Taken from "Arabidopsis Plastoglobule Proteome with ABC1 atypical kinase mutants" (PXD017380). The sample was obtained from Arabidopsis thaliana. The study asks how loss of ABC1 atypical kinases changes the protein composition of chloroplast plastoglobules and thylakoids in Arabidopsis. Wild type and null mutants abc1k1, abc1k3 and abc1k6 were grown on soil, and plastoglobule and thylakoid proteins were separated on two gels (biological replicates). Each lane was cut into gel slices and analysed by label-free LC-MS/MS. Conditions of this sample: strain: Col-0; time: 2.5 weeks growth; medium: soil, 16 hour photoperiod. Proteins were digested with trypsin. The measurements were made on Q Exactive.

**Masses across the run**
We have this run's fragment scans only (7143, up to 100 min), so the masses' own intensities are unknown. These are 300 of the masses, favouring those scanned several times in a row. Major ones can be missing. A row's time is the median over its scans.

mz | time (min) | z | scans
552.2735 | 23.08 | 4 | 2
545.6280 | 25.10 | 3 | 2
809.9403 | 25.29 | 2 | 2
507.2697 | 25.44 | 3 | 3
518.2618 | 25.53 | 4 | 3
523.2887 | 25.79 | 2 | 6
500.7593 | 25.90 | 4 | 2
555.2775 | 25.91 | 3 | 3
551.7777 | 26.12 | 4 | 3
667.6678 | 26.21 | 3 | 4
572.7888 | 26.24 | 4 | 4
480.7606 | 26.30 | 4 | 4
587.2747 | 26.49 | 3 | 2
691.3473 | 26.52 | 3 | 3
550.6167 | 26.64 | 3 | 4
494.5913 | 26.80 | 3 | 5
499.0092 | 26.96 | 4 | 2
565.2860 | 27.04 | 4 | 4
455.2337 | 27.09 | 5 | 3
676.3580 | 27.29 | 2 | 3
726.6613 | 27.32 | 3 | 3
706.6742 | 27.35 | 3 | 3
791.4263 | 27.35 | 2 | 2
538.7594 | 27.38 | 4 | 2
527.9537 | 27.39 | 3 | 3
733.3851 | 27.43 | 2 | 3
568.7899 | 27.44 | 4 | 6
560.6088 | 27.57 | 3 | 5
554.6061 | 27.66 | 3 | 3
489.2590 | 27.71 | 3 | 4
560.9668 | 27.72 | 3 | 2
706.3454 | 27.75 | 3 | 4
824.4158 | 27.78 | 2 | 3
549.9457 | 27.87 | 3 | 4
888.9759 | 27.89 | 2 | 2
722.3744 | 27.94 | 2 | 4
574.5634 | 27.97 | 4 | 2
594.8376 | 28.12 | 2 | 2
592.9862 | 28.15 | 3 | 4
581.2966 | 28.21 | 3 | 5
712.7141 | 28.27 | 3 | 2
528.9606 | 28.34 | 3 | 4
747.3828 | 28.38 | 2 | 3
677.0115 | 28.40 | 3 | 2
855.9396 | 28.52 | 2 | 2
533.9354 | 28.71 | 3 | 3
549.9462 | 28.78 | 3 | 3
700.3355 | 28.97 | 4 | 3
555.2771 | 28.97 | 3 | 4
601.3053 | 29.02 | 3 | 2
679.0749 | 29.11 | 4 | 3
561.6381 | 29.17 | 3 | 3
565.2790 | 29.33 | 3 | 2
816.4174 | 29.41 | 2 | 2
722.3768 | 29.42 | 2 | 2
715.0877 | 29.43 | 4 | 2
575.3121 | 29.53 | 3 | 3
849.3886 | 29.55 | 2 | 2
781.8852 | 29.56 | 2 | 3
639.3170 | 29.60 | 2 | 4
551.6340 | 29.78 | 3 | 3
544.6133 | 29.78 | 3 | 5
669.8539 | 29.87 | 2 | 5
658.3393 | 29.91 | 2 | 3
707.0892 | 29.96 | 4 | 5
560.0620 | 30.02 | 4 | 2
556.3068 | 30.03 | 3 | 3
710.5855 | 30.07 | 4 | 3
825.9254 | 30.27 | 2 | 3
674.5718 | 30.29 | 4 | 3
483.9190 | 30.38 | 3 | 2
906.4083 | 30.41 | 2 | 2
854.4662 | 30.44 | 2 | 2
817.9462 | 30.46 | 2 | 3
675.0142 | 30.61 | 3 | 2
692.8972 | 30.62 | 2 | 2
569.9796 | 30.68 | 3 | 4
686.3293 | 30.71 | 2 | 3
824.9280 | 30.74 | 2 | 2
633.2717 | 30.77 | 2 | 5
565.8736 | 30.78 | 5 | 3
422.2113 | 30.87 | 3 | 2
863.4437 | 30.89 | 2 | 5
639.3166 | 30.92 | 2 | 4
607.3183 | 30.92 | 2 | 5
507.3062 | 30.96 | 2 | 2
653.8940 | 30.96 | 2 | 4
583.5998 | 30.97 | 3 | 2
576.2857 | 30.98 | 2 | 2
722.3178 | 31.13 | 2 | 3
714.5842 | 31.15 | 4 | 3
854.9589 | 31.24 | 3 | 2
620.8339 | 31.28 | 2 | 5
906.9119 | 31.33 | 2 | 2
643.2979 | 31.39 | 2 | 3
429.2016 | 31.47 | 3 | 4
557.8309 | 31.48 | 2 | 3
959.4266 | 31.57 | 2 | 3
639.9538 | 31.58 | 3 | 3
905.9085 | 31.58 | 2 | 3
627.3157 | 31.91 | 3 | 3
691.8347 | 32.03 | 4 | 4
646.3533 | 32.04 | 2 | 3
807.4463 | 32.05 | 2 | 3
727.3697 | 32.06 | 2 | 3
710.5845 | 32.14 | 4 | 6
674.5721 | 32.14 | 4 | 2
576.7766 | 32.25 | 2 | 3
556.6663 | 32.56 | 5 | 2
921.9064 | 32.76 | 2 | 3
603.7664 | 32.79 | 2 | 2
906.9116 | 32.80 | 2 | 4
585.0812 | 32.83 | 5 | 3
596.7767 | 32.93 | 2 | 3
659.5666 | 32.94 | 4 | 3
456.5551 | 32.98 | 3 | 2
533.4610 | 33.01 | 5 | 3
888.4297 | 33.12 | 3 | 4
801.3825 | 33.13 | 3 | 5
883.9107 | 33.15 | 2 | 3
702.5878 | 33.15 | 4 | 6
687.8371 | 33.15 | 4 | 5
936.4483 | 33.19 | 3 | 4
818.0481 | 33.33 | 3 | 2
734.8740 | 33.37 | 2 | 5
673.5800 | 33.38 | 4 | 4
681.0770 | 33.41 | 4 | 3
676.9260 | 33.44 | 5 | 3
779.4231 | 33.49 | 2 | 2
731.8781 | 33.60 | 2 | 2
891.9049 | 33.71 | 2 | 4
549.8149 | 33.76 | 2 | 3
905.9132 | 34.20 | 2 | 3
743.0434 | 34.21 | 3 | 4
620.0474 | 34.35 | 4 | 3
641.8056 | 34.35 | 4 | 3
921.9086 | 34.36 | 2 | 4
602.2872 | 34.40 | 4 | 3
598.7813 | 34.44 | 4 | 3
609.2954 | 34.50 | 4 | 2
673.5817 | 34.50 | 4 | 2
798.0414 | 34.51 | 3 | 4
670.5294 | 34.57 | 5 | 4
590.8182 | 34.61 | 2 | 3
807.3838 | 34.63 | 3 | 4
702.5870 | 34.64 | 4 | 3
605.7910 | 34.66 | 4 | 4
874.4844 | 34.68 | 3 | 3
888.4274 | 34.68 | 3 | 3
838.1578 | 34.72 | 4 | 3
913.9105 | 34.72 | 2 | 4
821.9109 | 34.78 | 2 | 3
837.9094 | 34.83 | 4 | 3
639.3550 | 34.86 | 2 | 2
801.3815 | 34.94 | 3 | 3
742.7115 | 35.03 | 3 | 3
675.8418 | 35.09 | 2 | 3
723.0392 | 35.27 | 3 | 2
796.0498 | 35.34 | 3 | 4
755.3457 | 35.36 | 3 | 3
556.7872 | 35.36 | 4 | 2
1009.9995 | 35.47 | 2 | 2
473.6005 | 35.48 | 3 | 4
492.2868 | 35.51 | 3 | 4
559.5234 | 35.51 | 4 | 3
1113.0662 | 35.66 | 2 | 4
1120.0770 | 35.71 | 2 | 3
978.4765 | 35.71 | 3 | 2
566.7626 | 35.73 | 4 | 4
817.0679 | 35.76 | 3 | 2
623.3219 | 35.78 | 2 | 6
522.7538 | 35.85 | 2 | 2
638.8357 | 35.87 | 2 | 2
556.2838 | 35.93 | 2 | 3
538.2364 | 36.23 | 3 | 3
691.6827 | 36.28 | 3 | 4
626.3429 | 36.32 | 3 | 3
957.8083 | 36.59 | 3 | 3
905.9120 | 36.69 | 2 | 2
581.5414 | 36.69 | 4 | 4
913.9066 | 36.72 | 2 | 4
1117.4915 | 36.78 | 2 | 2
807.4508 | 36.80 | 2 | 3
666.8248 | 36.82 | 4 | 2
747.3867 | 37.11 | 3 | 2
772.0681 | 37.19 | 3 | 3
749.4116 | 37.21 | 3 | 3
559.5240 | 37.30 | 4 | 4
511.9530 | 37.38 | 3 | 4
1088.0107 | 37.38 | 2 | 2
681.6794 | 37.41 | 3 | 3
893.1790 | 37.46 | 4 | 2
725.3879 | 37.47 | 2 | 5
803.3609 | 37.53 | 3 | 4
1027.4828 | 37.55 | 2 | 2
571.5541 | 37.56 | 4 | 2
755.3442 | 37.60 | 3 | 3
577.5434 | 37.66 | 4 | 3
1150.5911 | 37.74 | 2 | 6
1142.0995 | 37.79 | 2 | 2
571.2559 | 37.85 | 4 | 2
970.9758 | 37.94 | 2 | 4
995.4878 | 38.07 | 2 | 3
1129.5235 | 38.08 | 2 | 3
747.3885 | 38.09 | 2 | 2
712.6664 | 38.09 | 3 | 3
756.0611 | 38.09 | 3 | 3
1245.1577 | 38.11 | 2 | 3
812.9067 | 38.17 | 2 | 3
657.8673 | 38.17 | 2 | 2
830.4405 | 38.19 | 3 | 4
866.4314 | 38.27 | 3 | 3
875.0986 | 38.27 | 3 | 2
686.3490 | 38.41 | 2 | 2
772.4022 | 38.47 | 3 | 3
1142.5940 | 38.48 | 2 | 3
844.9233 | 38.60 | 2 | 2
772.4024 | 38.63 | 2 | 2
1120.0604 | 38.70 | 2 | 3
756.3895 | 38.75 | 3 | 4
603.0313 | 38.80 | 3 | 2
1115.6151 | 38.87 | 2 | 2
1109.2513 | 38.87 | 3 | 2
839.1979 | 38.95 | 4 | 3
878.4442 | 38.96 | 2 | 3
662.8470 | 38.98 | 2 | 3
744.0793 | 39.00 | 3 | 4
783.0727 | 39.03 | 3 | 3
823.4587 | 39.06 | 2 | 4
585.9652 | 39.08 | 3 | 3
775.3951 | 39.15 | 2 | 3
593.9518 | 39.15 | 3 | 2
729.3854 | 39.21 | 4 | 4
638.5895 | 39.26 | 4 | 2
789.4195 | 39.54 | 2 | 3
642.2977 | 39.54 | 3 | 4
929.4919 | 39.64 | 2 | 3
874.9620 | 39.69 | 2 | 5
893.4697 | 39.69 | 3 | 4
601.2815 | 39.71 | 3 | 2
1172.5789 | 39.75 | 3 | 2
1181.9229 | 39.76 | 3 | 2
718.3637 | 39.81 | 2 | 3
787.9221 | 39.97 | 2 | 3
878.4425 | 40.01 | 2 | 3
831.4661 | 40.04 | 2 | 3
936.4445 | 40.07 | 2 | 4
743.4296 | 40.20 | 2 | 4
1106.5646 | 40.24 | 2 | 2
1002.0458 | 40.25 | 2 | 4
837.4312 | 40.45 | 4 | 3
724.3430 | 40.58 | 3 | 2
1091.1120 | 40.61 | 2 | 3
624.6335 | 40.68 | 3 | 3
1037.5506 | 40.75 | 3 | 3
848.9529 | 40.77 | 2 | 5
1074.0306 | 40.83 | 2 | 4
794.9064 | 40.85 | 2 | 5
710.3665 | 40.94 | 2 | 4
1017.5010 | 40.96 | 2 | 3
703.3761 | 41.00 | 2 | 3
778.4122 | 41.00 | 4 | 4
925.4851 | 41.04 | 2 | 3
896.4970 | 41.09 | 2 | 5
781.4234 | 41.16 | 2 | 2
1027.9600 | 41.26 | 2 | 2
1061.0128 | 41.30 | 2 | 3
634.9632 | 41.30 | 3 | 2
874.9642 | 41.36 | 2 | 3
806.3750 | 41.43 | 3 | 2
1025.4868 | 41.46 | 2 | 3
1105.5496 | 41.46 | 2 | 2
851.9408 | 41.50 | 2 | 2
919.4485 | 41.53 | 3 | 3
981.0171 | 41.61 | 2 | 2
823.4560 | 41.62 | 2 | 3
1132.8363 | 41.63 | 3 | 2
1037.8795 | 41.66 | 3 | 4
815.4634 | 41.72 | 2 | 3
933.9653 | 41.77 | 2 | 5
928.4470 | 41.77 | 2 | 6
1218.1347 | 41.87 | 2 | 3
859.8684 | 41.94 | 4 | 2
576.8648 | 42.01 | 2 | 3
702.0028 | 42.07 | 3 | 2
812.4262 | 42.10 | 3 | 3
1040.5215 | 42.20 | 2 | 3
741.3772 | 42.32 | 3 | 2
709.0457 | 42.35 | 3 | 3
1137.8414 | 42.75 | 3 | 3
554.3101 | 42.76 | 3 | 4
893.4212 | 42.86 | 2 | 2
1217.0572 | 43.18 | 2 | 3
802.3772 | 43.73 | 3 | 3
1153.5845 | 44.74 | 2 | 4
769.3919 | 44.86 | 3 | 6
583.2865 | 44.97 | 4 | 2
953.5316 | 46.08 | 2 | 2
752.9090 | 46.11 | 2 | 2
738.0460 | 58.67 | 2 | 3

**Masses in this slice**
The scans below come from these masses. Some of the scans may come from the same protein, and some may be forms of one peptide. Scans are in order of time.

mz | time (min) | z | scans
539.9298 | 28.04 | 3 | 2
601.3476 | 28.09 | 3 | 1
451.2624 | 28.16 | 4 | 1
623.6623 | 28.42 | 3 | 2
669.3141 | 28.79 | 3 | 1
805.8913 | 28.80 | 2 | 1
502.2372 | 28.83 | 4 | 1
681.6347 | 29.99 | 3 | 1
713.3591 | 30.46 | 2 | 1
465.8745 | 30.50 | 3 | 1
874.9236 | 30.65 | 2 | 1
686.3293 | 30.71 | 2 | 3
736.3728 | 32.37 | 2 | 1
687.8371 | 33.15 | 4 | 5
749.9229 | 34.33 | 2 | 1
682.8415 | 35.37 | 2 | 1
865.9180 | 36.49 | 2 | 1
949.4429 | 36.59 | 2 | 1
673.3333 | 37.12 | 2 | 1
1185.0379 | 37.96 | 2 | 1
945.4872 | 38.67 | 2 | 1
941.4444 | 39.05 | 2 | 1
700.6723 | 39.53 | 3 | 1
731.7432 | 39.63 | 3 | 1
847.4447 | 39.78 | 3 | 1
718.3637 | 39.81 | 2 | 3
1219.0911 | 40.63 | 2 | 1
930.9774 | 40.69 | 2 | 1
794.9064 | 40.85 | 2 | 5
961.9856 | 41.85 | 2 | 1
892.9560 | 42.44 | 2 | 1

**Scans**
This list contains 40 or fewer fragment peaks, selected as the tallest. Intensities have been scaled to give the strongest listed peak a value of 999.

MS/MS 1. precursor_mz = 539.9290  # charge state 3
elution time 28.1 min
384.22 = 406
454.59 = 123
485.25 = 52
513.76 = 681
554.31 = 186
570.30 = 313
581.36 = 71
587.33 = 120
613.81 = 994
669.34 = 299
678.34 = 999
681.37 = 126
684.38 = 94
Top hit: DFESLGSDGRPGPQR
P(correct): 99%
Competing matches: none
Protein: RNA-binding protein Y14 (Y14, F4I9J7)
What each peak is: y5 (554.31); y7(2+) (384.22); y9(2+) (485.25); y10(2+) (513.76); y11(2+) (570.30); y12(2+) (613.81); y13(2+) (678.34); y13-18(2+) (669.34)

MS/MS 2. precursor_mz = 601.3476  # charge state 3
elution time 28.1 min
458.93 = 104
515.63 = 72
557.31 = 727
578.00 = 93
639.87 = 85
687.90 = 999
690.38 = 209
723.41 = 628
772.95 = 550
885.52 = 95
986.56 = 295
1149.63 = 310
Top hit: ASVVAPKYTSIKPLGDR
P(correct): 90%
Competing matches: none
Protein: 20 kDa chaperonin, chloroplastic (CPN20, O65282)
What each peak is: y5 (557.31); y8 (885.52); y9 (986.56); y10 (1149.63); y12(2+) (687.90); y13(2+) (723.41); y14(2+) (772.95); internal PKYTSI (690.38)

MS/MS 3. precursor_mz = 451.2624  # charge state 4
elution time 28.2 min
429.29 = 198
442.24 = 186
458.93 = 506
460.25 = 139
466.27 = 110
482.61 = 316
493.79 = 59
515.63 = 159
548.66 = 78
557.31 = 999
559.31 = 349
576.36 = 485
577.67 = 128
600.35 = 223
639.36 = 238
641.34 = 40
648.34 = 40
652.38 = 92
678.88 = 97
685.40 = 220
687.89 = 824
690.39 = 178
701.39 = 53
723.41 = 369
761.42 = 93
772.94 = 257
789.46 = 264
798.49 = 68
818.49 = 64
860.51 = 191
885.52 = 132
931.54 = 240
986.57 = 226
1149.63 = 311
The same neutral mass as scan 2, at another charge and at about the same time. Recurring here: that scan's y5, y8, y9, y10, y12(2+), y13(2+) and y14(2+).
Top hit: ASVVAPKYTSIKPLGDR
P(correct): 99%
Competing matches: none
Protein: 20 kDa chaperonin, chloroplastic (CPN20, O65282)
What each peak is: y4 (460.25); y5 (557.31); y6 (685.40); y7 (798.49); y8 (885.52); y9 (986.57); y9(2+) (493.79); y10 (1149.63); y11(2+) (639.36); y12(2+) (687.89); y12(3+) (458.93); y13(2+) (723.41); y13(3+) (482.61); y14(2+) (772.94); y14(3+) (515.63); y15(3+) (548.66); y16(3+) (577.67); b11(2+) (559.31); y4-18 (442.24); y12-18(2+) (678.88); internal PKYTSI (690.39)

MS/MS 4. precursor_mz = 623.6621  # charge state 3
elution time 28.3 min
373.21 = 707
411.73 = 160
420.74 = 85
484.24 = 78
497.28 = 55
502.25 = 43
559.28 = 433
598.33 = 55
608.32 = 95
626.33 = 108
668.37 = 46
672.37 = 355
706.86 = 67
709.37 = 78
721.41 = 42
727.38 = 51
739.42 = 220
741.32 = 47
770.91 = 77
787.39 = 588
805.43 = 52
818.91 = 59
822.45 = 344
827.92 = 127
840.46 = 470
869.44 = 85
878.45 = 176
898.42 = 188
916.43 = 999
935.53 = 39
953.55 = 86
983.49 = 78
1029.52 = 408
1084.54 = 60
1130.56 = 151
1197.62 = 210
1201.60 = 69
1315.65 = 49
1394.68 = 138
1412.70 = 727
Top hit: LTNKPNATIEDLGEPEK
P(correct): 99%
Competing matches: none
Protein: PsbP domain-containing protein 6, chloroplastic (PPD6, Q9LXX5)
What each peak is: y3 (373.21); y4 (502.25); y5 (559.28); y6 (672.37); y7 (787.39); y8 (916.43); y9 (1029.52); y10 (1130.56); y11 (1201.60); y12 (1315.65); y13 (1412.70); y13(2+) (706.86); y14(2+) (770.91); y15(2+) (827.92); y16(2+) (878.45); b6 (668.37); b7 (739.42); b8 (840.46); b8(2+) (420.74); b9 (953.55); b11 (1197.62); y4-18 (484.24); y8-18 (898.42); y13-18 (1394.68); y15-18(2+) (818.91); y16-18(2+) (869.44); b7-18 (721.41); b8-18 (822.45); b8-18(2+) (411.73); b9-18 (935.53); internal PNATI (497.28)

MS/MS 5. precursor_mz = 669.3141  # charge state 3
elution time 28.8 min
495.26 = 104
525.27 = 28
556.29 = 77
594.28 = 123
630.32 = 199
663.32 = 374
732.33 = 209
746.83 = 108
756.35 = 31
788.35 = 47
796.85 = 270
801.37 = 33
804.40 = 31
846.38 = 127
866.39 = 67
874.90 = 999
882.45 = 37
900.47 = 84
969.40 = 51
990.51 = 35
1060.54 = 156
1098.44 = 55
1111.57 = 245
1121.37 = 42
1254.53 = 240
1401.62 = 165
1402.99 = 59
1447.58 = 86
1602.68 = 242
Top hit: EKGVEFEYREEDFSNK
P(correct): 90%
Competing matches: none
Protein: Glutathione S-transferase U20 (GSTU20, Q8L7C9)
What each peak is: y4 (495.26); y11(2+) (732.33); y12(2+) (796.85); y13(2+) (846.38); y14(2+) (874.90); y14-17(2+) (866.39); b5-18 (525.27); b7-18 (801.37); precursor-18(3+) (663.32)

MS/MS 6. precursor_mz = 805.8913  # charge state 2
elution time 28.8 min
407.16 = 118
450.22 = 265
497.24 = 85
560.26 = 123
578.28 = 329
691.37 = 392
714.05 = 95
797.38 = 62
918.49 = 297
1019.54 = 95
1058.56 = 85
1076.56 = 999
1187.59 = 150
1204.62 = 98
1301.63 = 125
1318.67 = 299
Top hit: YENQGTNLLQTDSK
P(correct): 99%
Competing matches: none
Protein: Glutathione S-transferase F2 (GSTF2, P46422)
What each peak is: y4 (450.22); y5 (578.28); y6 (691.37); y8 (918.49); y9 (1019.54); y10 (1076.56); y11 (1204.62); y12 (1318.67); b3 (407.16); y10-18 (1058.56); y11-17 (1187.59); y12-17 (1301.63); precursor-17(2+) (797.38)

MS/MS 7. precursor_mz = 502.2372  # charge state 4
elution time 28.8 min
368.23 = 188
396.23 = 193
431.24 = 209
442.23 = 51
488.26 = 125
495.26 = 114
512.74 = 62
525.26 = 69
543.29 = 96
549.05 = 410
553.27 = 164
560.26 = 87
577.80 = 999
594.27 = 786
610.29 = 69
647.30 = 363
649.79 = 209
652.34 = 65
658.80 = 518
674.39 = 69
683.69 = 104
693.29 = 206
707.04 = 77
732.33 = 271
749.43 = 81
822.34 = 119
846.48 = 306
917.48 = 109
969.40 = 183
Top hit: EKGVEFEYREEDFSNK
P(correct): 90%
Competing matches: none
Protein: Glutathione S-transferase U20 (GSTU20, Q8L7C9)
What each peak is: y4 (495.26); y5 (610.29); y8(2+) (512.74); y9(2+) (594.27); y10(2+) (658.80); y11(2+) (732.33); y10-18(2+) (649.79); b4-18 (396.23)

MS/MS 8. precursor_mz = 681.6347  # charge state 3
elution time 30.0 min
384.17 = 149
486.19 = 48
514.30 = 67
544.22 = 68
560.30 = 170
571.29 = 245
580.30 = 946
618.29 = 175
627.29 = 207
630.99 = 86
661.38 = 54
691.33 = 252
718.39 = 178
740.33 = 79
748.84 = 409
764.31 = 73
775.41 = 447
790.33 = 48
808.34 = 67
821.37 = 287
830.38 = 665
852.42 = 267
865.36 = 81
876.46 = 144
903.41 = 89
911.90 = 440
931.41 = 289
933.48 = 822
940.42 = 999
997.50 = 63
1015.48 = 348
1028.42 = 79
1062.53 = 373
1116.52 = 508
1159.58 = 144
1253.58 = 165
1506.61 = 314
Top hit: YGYYDGAHTYYEGEVQK
P(correct): 99%
Competing matches: none
Protein: Photosynthetic NDH subunit of subcomplex B 5, chloroplastic (PNSB5, Q9FG89)
What each peak is: y5 (560.30); y7 (852.42); y8 (1015.48); y9 (1116.52); y10 (1253.58); y10(2+) (627.29); y12(2+) (691.33); y13(2+) (748.84); y14(2+) (830.38); y15(2+) (911.90); y16(2+) (940.42); b9 (1028.42); y10-18(2+) (618.29); y13-17(2+) (740.33); y14-18(2+) (821.37); y16-18(2+) (931.41)

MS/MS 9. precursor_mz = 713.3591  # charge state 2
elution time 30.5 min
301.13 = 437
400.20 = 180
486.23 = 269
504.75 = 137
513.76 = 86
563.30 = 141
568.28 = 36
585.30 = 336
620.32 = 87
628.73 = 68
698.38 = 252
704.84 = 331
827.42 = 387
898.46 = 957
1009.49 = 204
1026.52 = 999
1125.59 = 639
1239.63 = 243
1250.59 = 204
Top hit: WNVQAEIVHC[Carbamidomethyl]R[Methyl]
P(correct): 90%
Competing matches: none
Protein: Photosystem I chlorophyll a/b-binding protein 2, chloroplastic (LHCA2, Q9SYW8)
What each peak is: y3 (486.23); y4 (585.30); y5 (698.38); y6 (827.42); y7 (898.46); y8 (1026.52); y8(2+) (513.76); y9 (1125.59); y9(2+) (563.30); y10 (1239.63); y10(2+) (620.32); b3 (400.20); y8-17 (1009.49); y8-18(2+) (504.75); precursor-17(2+) (704.84)

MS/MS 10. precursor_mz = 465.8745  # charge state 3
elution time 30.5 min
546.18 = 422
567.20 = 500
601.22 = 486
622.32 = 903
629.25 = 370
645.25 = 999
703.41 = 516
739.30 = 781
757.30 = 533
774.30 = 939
Top hit: no confident match

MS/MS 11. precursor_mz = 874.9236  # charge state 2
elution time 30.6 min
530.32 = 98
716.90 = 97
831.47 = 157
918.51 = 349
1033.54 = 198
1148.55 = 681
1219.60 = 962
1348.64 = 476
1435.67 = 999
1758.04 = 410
Top hit: EAISEADDSTSLNQIR
P(correct): 90%
Competing matches: none
Protein: Iron-sulfur cluster co-chaperone protein HscB homolog (HSCB, Q8L7K4)
What each peak is: y7 (831.47); y8 (918.51); y9 (1033.54); y10 (1148.55); y11 (1219.60); y12 (1348.64); y13 (1435.67)

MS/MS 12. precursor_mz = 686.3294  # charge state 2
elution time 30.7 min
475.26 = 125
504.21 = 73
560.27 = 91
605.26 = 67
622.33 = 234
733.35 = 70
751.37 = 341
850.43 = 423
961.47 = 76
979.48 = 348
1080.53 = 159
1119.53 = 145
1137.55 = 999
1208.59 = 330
Top hit: YAGTEVEFNDVK
P(correct): 99%
Competing matches: none
Protein: 20 kDa chaperonin, chloroplastic (CPN20, O65282)
What each peak is: y5 (622.33); y6 (751.37); y7 (850.43); y8 (979.48); y9 (1080.53); y10 (1137.55); y11 (1208.59); y8-18 (961.47); y10-18 (1119.53); y10-18(2+) (560.27); b5-18 (504.21)

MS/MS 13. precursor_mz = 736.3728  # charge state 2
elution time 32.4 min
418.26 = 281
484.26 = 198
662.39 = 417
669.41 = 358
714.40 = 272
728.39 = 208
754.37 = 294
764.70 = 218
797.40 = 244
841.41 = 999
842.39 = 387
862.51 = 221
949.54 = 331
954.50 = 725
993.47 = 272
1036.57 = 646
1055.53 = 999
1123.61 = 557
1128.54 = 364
Top hit: SSSSSSSSIIMASIK
P(correct): 90%
Competing matches: none
Protein: Glutathione S-transferase F8, chloroplastic (GSTF8, Q96266)
What each peak is: y4 (418.26); y6 (662.39); y8 (862.51); y9 (949.54); y10 (1036.57); y11 (1123.61)

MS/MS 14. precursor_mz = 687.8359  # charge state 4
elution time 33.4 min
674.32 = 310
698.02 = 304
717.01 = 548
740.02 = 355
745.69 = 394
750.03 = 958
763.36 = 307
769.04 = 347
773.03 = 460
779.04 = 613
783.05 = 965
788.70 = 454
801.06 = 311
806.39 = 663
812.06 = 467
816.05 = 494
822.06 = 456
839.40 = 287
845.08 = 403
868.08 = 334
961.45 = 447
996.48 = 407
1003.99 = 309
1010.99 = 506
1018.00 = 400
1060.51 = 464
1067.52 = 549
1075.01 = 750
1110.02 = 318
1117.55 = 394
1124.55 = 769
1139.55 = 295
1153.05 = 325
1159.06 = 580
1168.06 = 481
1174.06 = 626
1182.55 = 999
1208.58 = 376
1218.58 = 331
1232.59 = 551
Top hit: no confident match

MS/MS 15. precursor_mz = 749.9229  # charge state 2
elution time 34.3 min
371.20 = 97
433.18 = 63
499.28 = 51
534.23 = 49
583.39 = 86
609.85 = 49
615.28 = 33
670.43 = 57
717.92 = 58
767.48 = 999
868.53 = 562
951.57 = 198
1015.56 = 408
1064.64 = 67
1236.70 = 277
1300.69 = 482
Top hit: VVGDLM[Oxidation]TPSPLVVR
P(correct): 90%
Competing matches: none
Protein: CBS domain-containing protein CBSX2, chloroplastic (CBSX2, Q9C5D0)
What each peak is: y5 (583.39); y6 (670.43); y7 (767.48); y8 (868.53); y9 (1015.56); y12 (1300.69); y9-64 (951.57); y9-18(2+) (499.28); y12-64 (1236.70); precursor-64(2+) (717.92)

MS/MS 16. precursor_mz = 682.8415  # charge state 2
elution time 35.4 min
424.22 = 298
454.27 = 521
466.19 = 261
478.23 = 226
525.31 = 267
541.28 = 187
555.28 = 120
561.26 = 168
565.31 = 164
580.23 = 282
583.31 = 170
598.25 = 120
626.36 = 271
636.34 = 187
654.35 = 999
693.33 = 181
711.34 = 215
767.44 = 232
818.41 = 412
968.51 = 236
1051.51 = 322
Top hit: ALEPSGVISNYTN
P(correct): 90%
Competing matches: none
Protein: Allene oxide cyclase 2, chloroplastic (AOC2, Q9LS02)
What each peak is: y5 (598.25); y6 (711.34); y10 (1051.51); b6 (555.28); b7 (654.35); b8 (767.44); b10 (968.51); y5-18 (580.23); y6-18 (693.33); b7-18 (636.34); a7 (626.36); internal PSGVI (454.27); internal SNYT (466.19); internal ISNY (478.23)

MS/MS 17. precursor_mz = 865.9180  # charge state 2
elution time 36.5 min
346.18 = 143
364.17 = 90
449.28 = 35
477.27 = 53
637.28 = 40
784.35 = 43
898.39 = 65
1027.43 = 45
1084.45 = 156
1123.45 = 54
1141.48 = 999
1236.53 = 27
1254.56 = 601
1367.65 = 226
Top hit: YSIIIGGENFGC[Carbamidomethyl]GSSR[Methyl]
P(correct): 80%
Competing matches: none
Protein: 3-isopropylmalate dehydratase small subunit 1 (SSU1, Q9ZW85) (or a close relative), if the peptide is right
What each peak is: y6 (637.28); y7 (784.35); y8 (898.39); y9 (1027.43); y10 (1084.45); y11 (1141.48); y12 (1254.56); y13 (1367.65); b4 (477.27); b3-18 (346.18); a4 (449.28)

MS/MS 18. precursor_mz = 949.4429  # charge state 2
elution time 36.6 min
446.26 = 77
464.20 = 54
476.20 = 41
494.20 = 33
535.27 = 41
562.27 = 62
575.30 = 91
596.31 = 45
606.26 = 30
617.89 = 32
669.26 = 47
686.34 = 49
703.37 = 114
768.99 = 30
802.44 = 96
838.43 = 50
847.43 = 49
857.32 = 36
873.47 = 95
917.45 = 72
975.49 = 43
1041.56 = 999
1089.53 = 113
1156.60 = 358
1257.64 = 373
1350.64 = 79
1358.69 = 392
Top hit: GM[Oxidation]FGMTTDPAAVQELEGK
P(correct): 70%
Competing matches: GMFGM[Oxidation]TTDPAAVQELEGK - 30%
The site of the modification is ambiguous.
Protein: Glutathione S-transferase F8, chloroplastic (GSTF8, Q96266)
What each peak is, taking the likeliest candidate: y4 (446.26); y5 (575.30); y6 (703.37); y7 (802.44); y8 (873.47); y10 (1041.56); y11 (1156.60); y12 (1257.64); y13 (1358.69); b8 (857.32); y6-17 (686.34); b5-64 (476.20); precursor-64(2+) (917.45)

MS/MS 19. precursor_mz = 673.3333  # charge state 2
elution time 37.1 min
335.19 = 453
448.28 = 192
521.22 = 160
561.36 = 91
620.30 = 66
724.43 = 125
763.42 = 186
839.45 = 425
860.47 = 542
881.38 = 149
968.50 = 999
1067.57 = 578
Top hit: DYVEDYLITSK
P(correct): 99%
Competing matches: none
Protein: Vegetative storage protein 2 (VSP2, O82122)
What each peak is: y3 (335.19); y4 (448.28); y5 (561.36); y6 (724.43); y7 (839.45); y8 (968.50); y9 (1067.57)

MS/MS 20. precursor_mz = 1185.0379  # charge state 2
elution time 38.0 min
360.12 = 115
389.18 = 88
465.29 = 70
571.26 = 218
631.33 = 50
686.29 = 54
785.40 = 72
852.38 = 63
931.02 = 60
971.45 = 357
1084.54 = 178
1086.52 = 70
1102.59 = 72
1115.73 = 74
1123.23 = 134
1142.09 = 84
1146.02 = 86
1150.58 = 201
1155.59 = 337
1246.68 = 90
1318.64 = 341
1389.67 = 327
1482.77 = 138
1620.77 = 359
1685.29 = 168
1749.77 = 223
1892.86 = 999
Top hit: M[Oxidation]ETVGSETEAYAIADTISYC[Propionamide]K
P(correct): 40%
Competing matches: none
Protein: ATP-dependent Clp protease proteolytic subunit-related protein 1, chloroplastic (CLPR1, Q9XJ35), if the peptide is right
What each peak is: y4 (571.26); y6 (785.40); y8 (971.45); y9 (1084.54); y10 (1155.59); y11 (1318.64); y12 (1389.67); y17 (1892.86); b3-18 (360.12)

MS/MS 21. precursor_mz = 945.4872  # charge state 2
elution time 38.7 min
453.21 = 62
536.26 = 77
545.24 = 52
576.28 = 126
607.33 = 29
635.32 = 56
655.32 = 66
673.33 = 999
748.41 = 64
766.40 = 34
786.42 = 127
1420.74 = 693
Top hit: AGNVQPYQFVLPPNW[Dioxidation]K
P(correct): 35%
Competing matches: none
Protein: PsbP domain-containing protein 6, chloroplastic (PPD6, Q9LXX5), if the peptide is right
What each peak is: y4 (576.28); y5 (673.33); y6 (786.42); y11 (1420.74); y12-17(2+) (766.40); b5-17 (453.21); internal PYQFV (635.32); internal PYQFVL (748.41)

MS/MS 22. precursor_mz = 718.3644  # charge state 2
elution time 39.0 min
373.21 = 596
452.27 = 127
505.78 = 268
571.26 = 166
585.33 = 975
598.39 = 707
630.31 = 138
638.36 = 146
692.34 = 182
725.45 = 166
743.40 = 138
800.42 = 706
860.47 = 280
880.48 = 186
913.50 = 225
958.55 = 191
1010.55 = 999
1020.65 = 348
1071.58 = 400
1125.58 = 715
Top hit: YFDPLGLAADPEK
P(correct): 99%
Competing matches: none
Protein: Chlorophyll a-b binding protein CP29.3, chloroplastic (LHCB4.3, Q9S7W1)
What each peak is: y3 (373.21); y6 (630.31); y7 (743.40); y8 (800.42); y9 (913.50); y10 (1010.55); y10(2+) (505.78); y11 (1125.58)

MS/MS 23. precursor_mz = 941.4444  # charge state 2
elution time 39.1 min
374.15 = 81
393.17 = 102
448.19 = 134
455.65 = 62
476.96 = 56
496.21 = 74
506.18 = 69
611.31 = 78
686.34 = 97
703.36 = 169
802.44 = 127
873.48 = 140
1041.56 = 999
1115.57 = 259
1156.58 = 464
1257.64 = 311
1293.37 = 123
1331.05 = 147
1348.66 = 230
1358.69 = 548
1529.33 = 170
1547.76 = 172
Top hit: GMFGMTTDPAAVQELEGK
P(correct): 90%
Competing matches: none
Protein: Glutathione S-transferase F8, chloroplastic (GSTF8, Q96266)
What each peak is: y6 (703.36); y7 (802.44); y8 (873.48); y10 (1041.56); y11 (1156.58); y12 (1257.64); y13 (1358.69); y6-17 (686.34); b5-18 (506.18)

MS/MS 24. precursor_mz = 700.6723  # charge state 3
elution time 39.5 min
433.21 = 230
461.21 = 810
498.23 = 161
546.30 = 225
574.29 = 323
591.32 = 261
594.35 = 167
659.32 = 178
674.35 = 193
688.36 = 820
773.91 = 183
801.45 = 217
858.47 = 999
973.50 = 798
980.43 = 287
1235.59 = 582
Top hit: PAEYLQYDFDGLDQNLAK
P(correct): 90%
Competing matches: none
Protein: Chlorophyll a-b binding protein CP29.3, chloroplastic (LHCB4.3, Q9S7W1)
What each peak is: y6 (688.36); y7 (801.45); y8 (858.47); y9 (973.50); y11 (1235.59); b4 (461.21); b5 (574.29); b8 (980.43)

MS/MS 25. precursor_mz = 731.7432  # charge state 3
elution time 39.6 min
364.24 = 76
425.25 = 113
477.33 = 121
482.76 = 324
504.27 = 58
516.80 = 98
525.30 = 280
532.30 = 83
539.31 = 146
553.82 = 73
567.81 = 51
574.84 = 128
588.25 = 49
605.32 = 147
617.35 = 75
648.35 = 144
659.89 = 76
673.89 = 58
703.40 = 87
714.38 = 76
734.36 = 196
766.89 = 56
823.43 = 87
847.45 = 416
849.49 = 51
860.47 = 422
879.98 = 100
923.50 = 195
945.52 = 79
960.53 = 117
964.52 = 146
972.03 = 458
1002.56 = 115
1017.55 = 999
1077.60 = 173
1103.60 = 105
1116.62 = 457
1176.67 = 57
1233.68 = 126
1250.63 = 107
Top hit: HLILKEDDIVGILETEDIK
P(correct): 99%
Competing matches: none
Protein: 20 kDa chaperonin, chloroplastic (CPN20, O65282)
What each peak is: y4 (504.27); y5 (605.32); y6 (734.36); y7 (847.45); y8 (960.53); y9 (1017.55); y10 (1116.62); y17(2+) (972.03); b3 (364.24); b4 (477.33); b7 (849.49); b7(2+) (425.25); b8 (964.52); b8(2+) (482.76); b9 (1077.60); b9(2+) (539.31); b10 (1176.67); b11 (1233.68); b11(2+) (617.35); b12(2+) (673.89)

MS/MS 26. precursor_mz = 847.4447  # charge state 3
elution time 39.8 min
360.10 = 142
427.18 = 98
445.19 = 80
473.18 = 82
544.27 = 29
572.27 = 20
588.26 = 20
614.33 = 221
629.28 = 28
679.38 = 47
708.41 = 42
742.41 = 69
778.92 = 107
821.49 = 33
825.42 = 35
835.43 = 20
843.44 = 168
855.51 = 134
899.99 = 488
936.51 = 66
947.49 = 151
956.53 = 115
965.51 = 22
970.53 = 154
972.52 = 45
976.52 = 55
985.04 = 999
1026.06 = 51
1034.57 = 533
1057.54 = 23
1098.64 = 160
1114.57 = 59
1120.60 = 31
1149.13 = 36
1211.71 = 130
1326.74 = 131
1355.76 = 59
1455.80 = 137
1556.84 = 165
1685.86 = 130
Top hit: EDDIVGILETEDIKDLKPLNDR
P(correct): 99%
Competing matches: none
Protein: 20 kDa chaperonin, chloroplastic (CPN20, O65282)
What each peak is: y5 (614.33); y6 (742.41); y7 (855.51); y8 (970.53); y9 (1098.64); y10 (1211.71); y11 (1326.74); y12 (1455.80); y13 (1556.84); y13(2+) (778.92); y14 (1685.86); y14(2+) (843.44); y15(2+) (899.99); y16(2+) (956.53); y17(2+) (985.04); y18(2+) (1034.57); b3 (360.10); b4 (473.18); b5 (572.27); b6 (629.28); y17-17(2+) (976.52); y18-17(2+) (1026.06); a4 (445.19)

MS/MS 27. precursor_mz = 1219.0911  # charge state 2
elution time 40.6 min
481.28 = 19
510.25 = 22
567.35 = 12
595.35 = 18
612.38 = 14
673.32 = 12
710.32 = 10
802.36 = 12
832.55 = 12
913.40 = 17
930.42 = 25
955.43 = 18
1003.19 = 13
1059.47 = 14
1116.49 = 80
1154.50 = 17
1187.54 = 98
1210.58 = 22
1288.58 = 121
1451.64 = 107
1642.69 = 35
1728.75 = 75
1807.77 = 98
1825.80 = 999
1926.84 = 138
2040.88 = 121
Top hit: IGILNTPSW[Trp->Kynurenin]YTAGEQEYFTDK
P(correct): 85%
Competing matches: none
Protein: Photosystem I chlorophyll a/b-binding protein 2, chloroplastic (LHCA2, Q9SYW8)
What each peak is: y5 (673.32); y6 (802.36); y7 (930.42); y8 (1059.47); y9 (1116.49); y10 (1187.54); y11 (1288.58); y12 (1451.64); y14 (1728.75); y15 (1825.80); y15(2+) (913.40); y16 (1926.84); y17 (2040.88); b6 (612.38); y15-18 (1807.77); b6-17 (595.35); precursor-17(2+) (1210.58); internal PSW[Trp->Kynurenin]YTA (710.32)

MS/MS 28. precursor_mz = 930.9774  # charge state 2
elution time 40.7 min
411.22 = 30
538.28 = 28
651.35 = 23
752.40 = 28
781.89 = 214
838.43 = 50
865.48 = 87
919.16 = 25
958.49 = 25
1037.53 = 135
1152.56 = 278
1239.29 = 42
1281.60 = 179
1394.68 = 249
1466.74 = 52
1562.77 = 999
Top hit: GQIPALEDGDLTLFESR
P(correct): 99%
Competing matches: none
Protein: Glutathione S-transferase F8, chloroplastic (GSTF8, Q96266)
What each peak is: y5 (651.35); y6 (752.40); y7 (865.48); y9 (1037.53); y10 (1152.56); y11 (1281.60); y12 (1394.68); y14 (1562.77); y14(2+) (781.89); y15(2+) (838.43)

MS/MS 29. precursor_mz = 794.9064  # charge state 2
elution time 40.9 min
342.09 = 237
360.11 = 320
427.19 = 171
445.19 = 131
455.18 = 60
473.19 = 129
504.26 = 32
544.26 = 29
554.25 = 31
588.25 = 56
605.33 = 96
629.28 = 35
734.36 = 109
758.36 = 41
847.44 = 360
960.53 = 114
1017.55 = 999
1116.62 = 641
Against scan 25, the neutral mass is about 604.41 Da lighter. Shared peaks include scan 25's y4, y6, y7, y8, y9 and y10. Shifted by that mass: that scan's b8 to 360.11 (b3 here), b9 to 473.19 (b4 here), b11 to 629.28 (b6 here).
Top hit: EDDIVGILETEDIK
P(correct): 99%
Competing matches: none
Protein: 20 kDa chaperonin, chloroplastic (CPN20, O65282)
What each peak is: y4 (504.26); y6 (734.36); y7 (847.44); y8 (960.53); y9 (1017.55); y10 (1116.62); b3 (360.11); b4 (473.19); b6 (629.28); b3-18 (342.09); b4-18 (455.18); b5-18 (554.25); a4 (445.19)

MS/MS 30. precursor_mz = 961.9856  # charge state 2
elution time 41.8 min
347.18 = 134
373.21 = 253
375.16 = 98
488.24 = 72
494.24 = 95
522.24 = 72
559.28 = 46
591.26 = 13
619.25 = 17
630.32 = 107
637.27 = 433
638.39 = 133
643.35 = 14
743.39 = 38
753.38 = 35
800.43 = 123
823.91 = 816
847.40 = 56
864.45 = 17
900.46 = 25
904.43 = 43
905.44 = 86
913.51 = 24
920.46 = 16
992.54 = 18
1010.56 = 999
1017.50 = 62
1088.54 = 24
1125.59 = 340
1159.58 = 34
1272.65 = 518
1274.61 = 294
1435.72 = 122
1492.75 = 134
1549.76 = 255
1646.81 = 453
Compared with scan 22, the neutral mass is about 487.24 Da heavier. Shared peaks include that scan's y3, y6, y7, y8, y9, y10 and y11.
Top hit: IYPGGYFDPLGLAADPEK
P(correct): 99%
Competing matches: none
Protein: Chlorophyll a-b binding protein CP29.3, chloroplastic (LHCB4.3, Q9S7W1)
What each peak is: y3 (373.21); y4 (488.24); y5 (559.28); y6 (630.32); y7 (743.39); y8 (800.43); y9 (913.51); y10 (1010.56); y11 (1125.59); y12 (1272.65); y14 (1492.75); y15 (1549.76); y16 (1646.81); y16(2+) (823.91); y17(2+) (905.44); b14 (1435.72); y10-18 (992.54); internal PGGYF (522.24); internal PGGYFD (637.27)

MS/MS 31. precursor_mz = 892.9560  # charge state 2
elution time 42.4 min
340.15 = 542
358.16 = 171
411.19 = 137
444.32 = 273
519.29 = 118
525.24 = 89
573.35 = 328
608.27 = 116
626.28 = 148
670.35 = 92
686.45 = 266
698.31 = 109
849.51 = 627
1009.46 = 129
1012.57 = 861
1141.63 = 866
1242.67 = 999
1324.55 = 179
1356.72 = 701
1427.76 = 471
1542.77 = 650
Top hit: ELDANTEYYIELLAK
P(correct): 99%
Competing matches: none
Protein: ATP-dependent Clp protease proteolytic subunit-related protein 1, chloroplastic (CLPR1, Q9XJ35)
What each peak is: y4 (444.32); y6 (686.45); y7 (849.51); y8 (1012.57); y9 (1141.63); y10 (1242.67); y11 (1356.72); y12 (1427.76); y13 (1542.77); b3 (358.16); y11-17(2+) (670.35); b3-18 (340.15); b4-18 (411.19); b5-18 (525.24); b6-18 (626.28); b11-17 (1324.55)

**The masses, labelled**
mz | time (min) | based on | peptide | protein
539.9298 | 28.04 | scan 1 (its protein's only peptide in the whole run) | DFESLGSDGRPGPQR | Y14 (rests on one peptide)
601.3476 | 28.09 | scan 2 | ASVVAPKYTSIKPLGDR | CPN20
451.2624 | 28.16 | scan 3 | ASVVAPKYTSIKPLGDR | CPN20
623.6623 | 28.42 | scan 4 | LTNKPNATIEDLGEPEK | PPD6
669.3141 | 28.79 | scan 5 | EKGVEFEYREEDFSNK | GSTU20
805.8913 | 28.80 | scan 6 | YENQGTNLLQTDSK | GSTF2
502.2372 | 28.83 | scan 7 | EKGVEFEYREEDFSNK | GSTU20
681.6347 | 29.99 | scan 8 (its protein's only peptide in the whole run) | YGYYDGAHTYYEGEVQK | PNSB5 (rests on one peptide)
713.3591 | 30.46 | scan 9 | WNVQAEIVHC[Carbamidomethyl]R[Methyl] | LHCA2
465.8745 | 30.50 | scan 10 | unassigned | -
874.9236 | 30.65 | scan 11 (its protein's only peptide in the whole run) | EAISEADDSTSLNQIR | HSCB (rests on one peptide)
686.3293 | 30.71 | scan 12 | YAGTEVEFNDVK | CPN20
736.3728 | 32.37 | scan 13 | SSSSSSSSIIMASIK | GSTF8
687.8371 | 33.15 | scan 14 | unassigned | -
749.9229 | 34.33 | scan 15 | VVGDLM[Oxidation]TPSPLVVR | CBSX2
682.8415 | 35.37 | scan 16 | ALEPSGVISNYTN | AOC2
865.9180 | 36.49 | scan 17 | YSIIIGGENFGC[Carbamidomethyl]GSSR[Methyl] (uncertain) | SSU1 (or a close relative), if the peptide is right
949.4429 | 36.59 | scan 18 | GM[Oxidation]FGMTTDPAAVQELEGK (site uncertain) | GSTF8
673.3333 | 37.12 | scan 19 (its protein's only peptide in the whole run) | DYVEDYLITSK | VSP2 (rests on one peptide)
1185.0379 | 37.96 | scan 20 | M[Oxidation]ETVGSETEAYAIADTISYC[Propionamide]K (only a guess) | CLPR1, if the peptide is right
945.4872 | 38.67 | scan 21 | AGNVQPYQFVLPPNW[Dioxidation]K (only a guess) | PPD6, if the peptide is right
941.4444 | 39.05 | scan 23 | GMFGMTTDPAAVQELEGK | GSTF8
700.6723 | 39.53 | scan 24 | PAEYLQYDFDGLDQNLAK | LHCB4.3
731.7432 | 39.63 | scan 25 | HLILKEDDIVGILETEDIK | CPN20
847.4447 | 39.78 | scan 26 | EDDIVGILETEDIKDLKPLNDR | CPN20
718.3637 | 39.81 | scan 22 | YFDPLGLAADPEK | LHCB4.3
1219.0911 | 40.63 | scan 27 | IGILNTPSW[Trp->Kynurenin]YTAGEQEYFTDK | LHCA2
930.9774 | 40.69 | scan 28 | GQIPALEDGDLTLFESR | GSTF8
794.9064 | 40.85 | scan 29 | EDDIVGILETEDIK | CPN20
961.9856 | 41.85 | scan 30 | IYPGGYFDPLGLAADPEK | LHCB4.3
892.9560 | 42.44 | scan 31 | ELDANTEYYIELLAK | CLPR1

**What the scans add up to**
- Scans 2, 3, 12, 25, 26 and 29: 5 peptides of 20 kDa chaperonin, chloroplastic (CPN20, O65282). These scans cover residues 52-68 and 128-166 of its 253 residues.
- Scans 9 and 27: 2 peptides of Photosystem I chlorophyll a/b-binding protein 2, chloroplastic (LHCA2, Q9SYW8). These scans cover residues 89-99 and 117-137 of its 257 residues.
- Scans 13, 18, 23 and 28: 3 peptides of Glutathione S-transferase F8, chloroplastic (GSTF8, Q96266). These scans cover residues 39-53, 101-117 and 172-189 of its 263 residues.
- Scans 22, 24 and 30: 3 peptides of Chlorophyll a-b binding protein CP29.3, chloroplastic (LHCB4.3, Q9S7W1). These scans cover residues 87-104 and 217-234 of its 276 residues.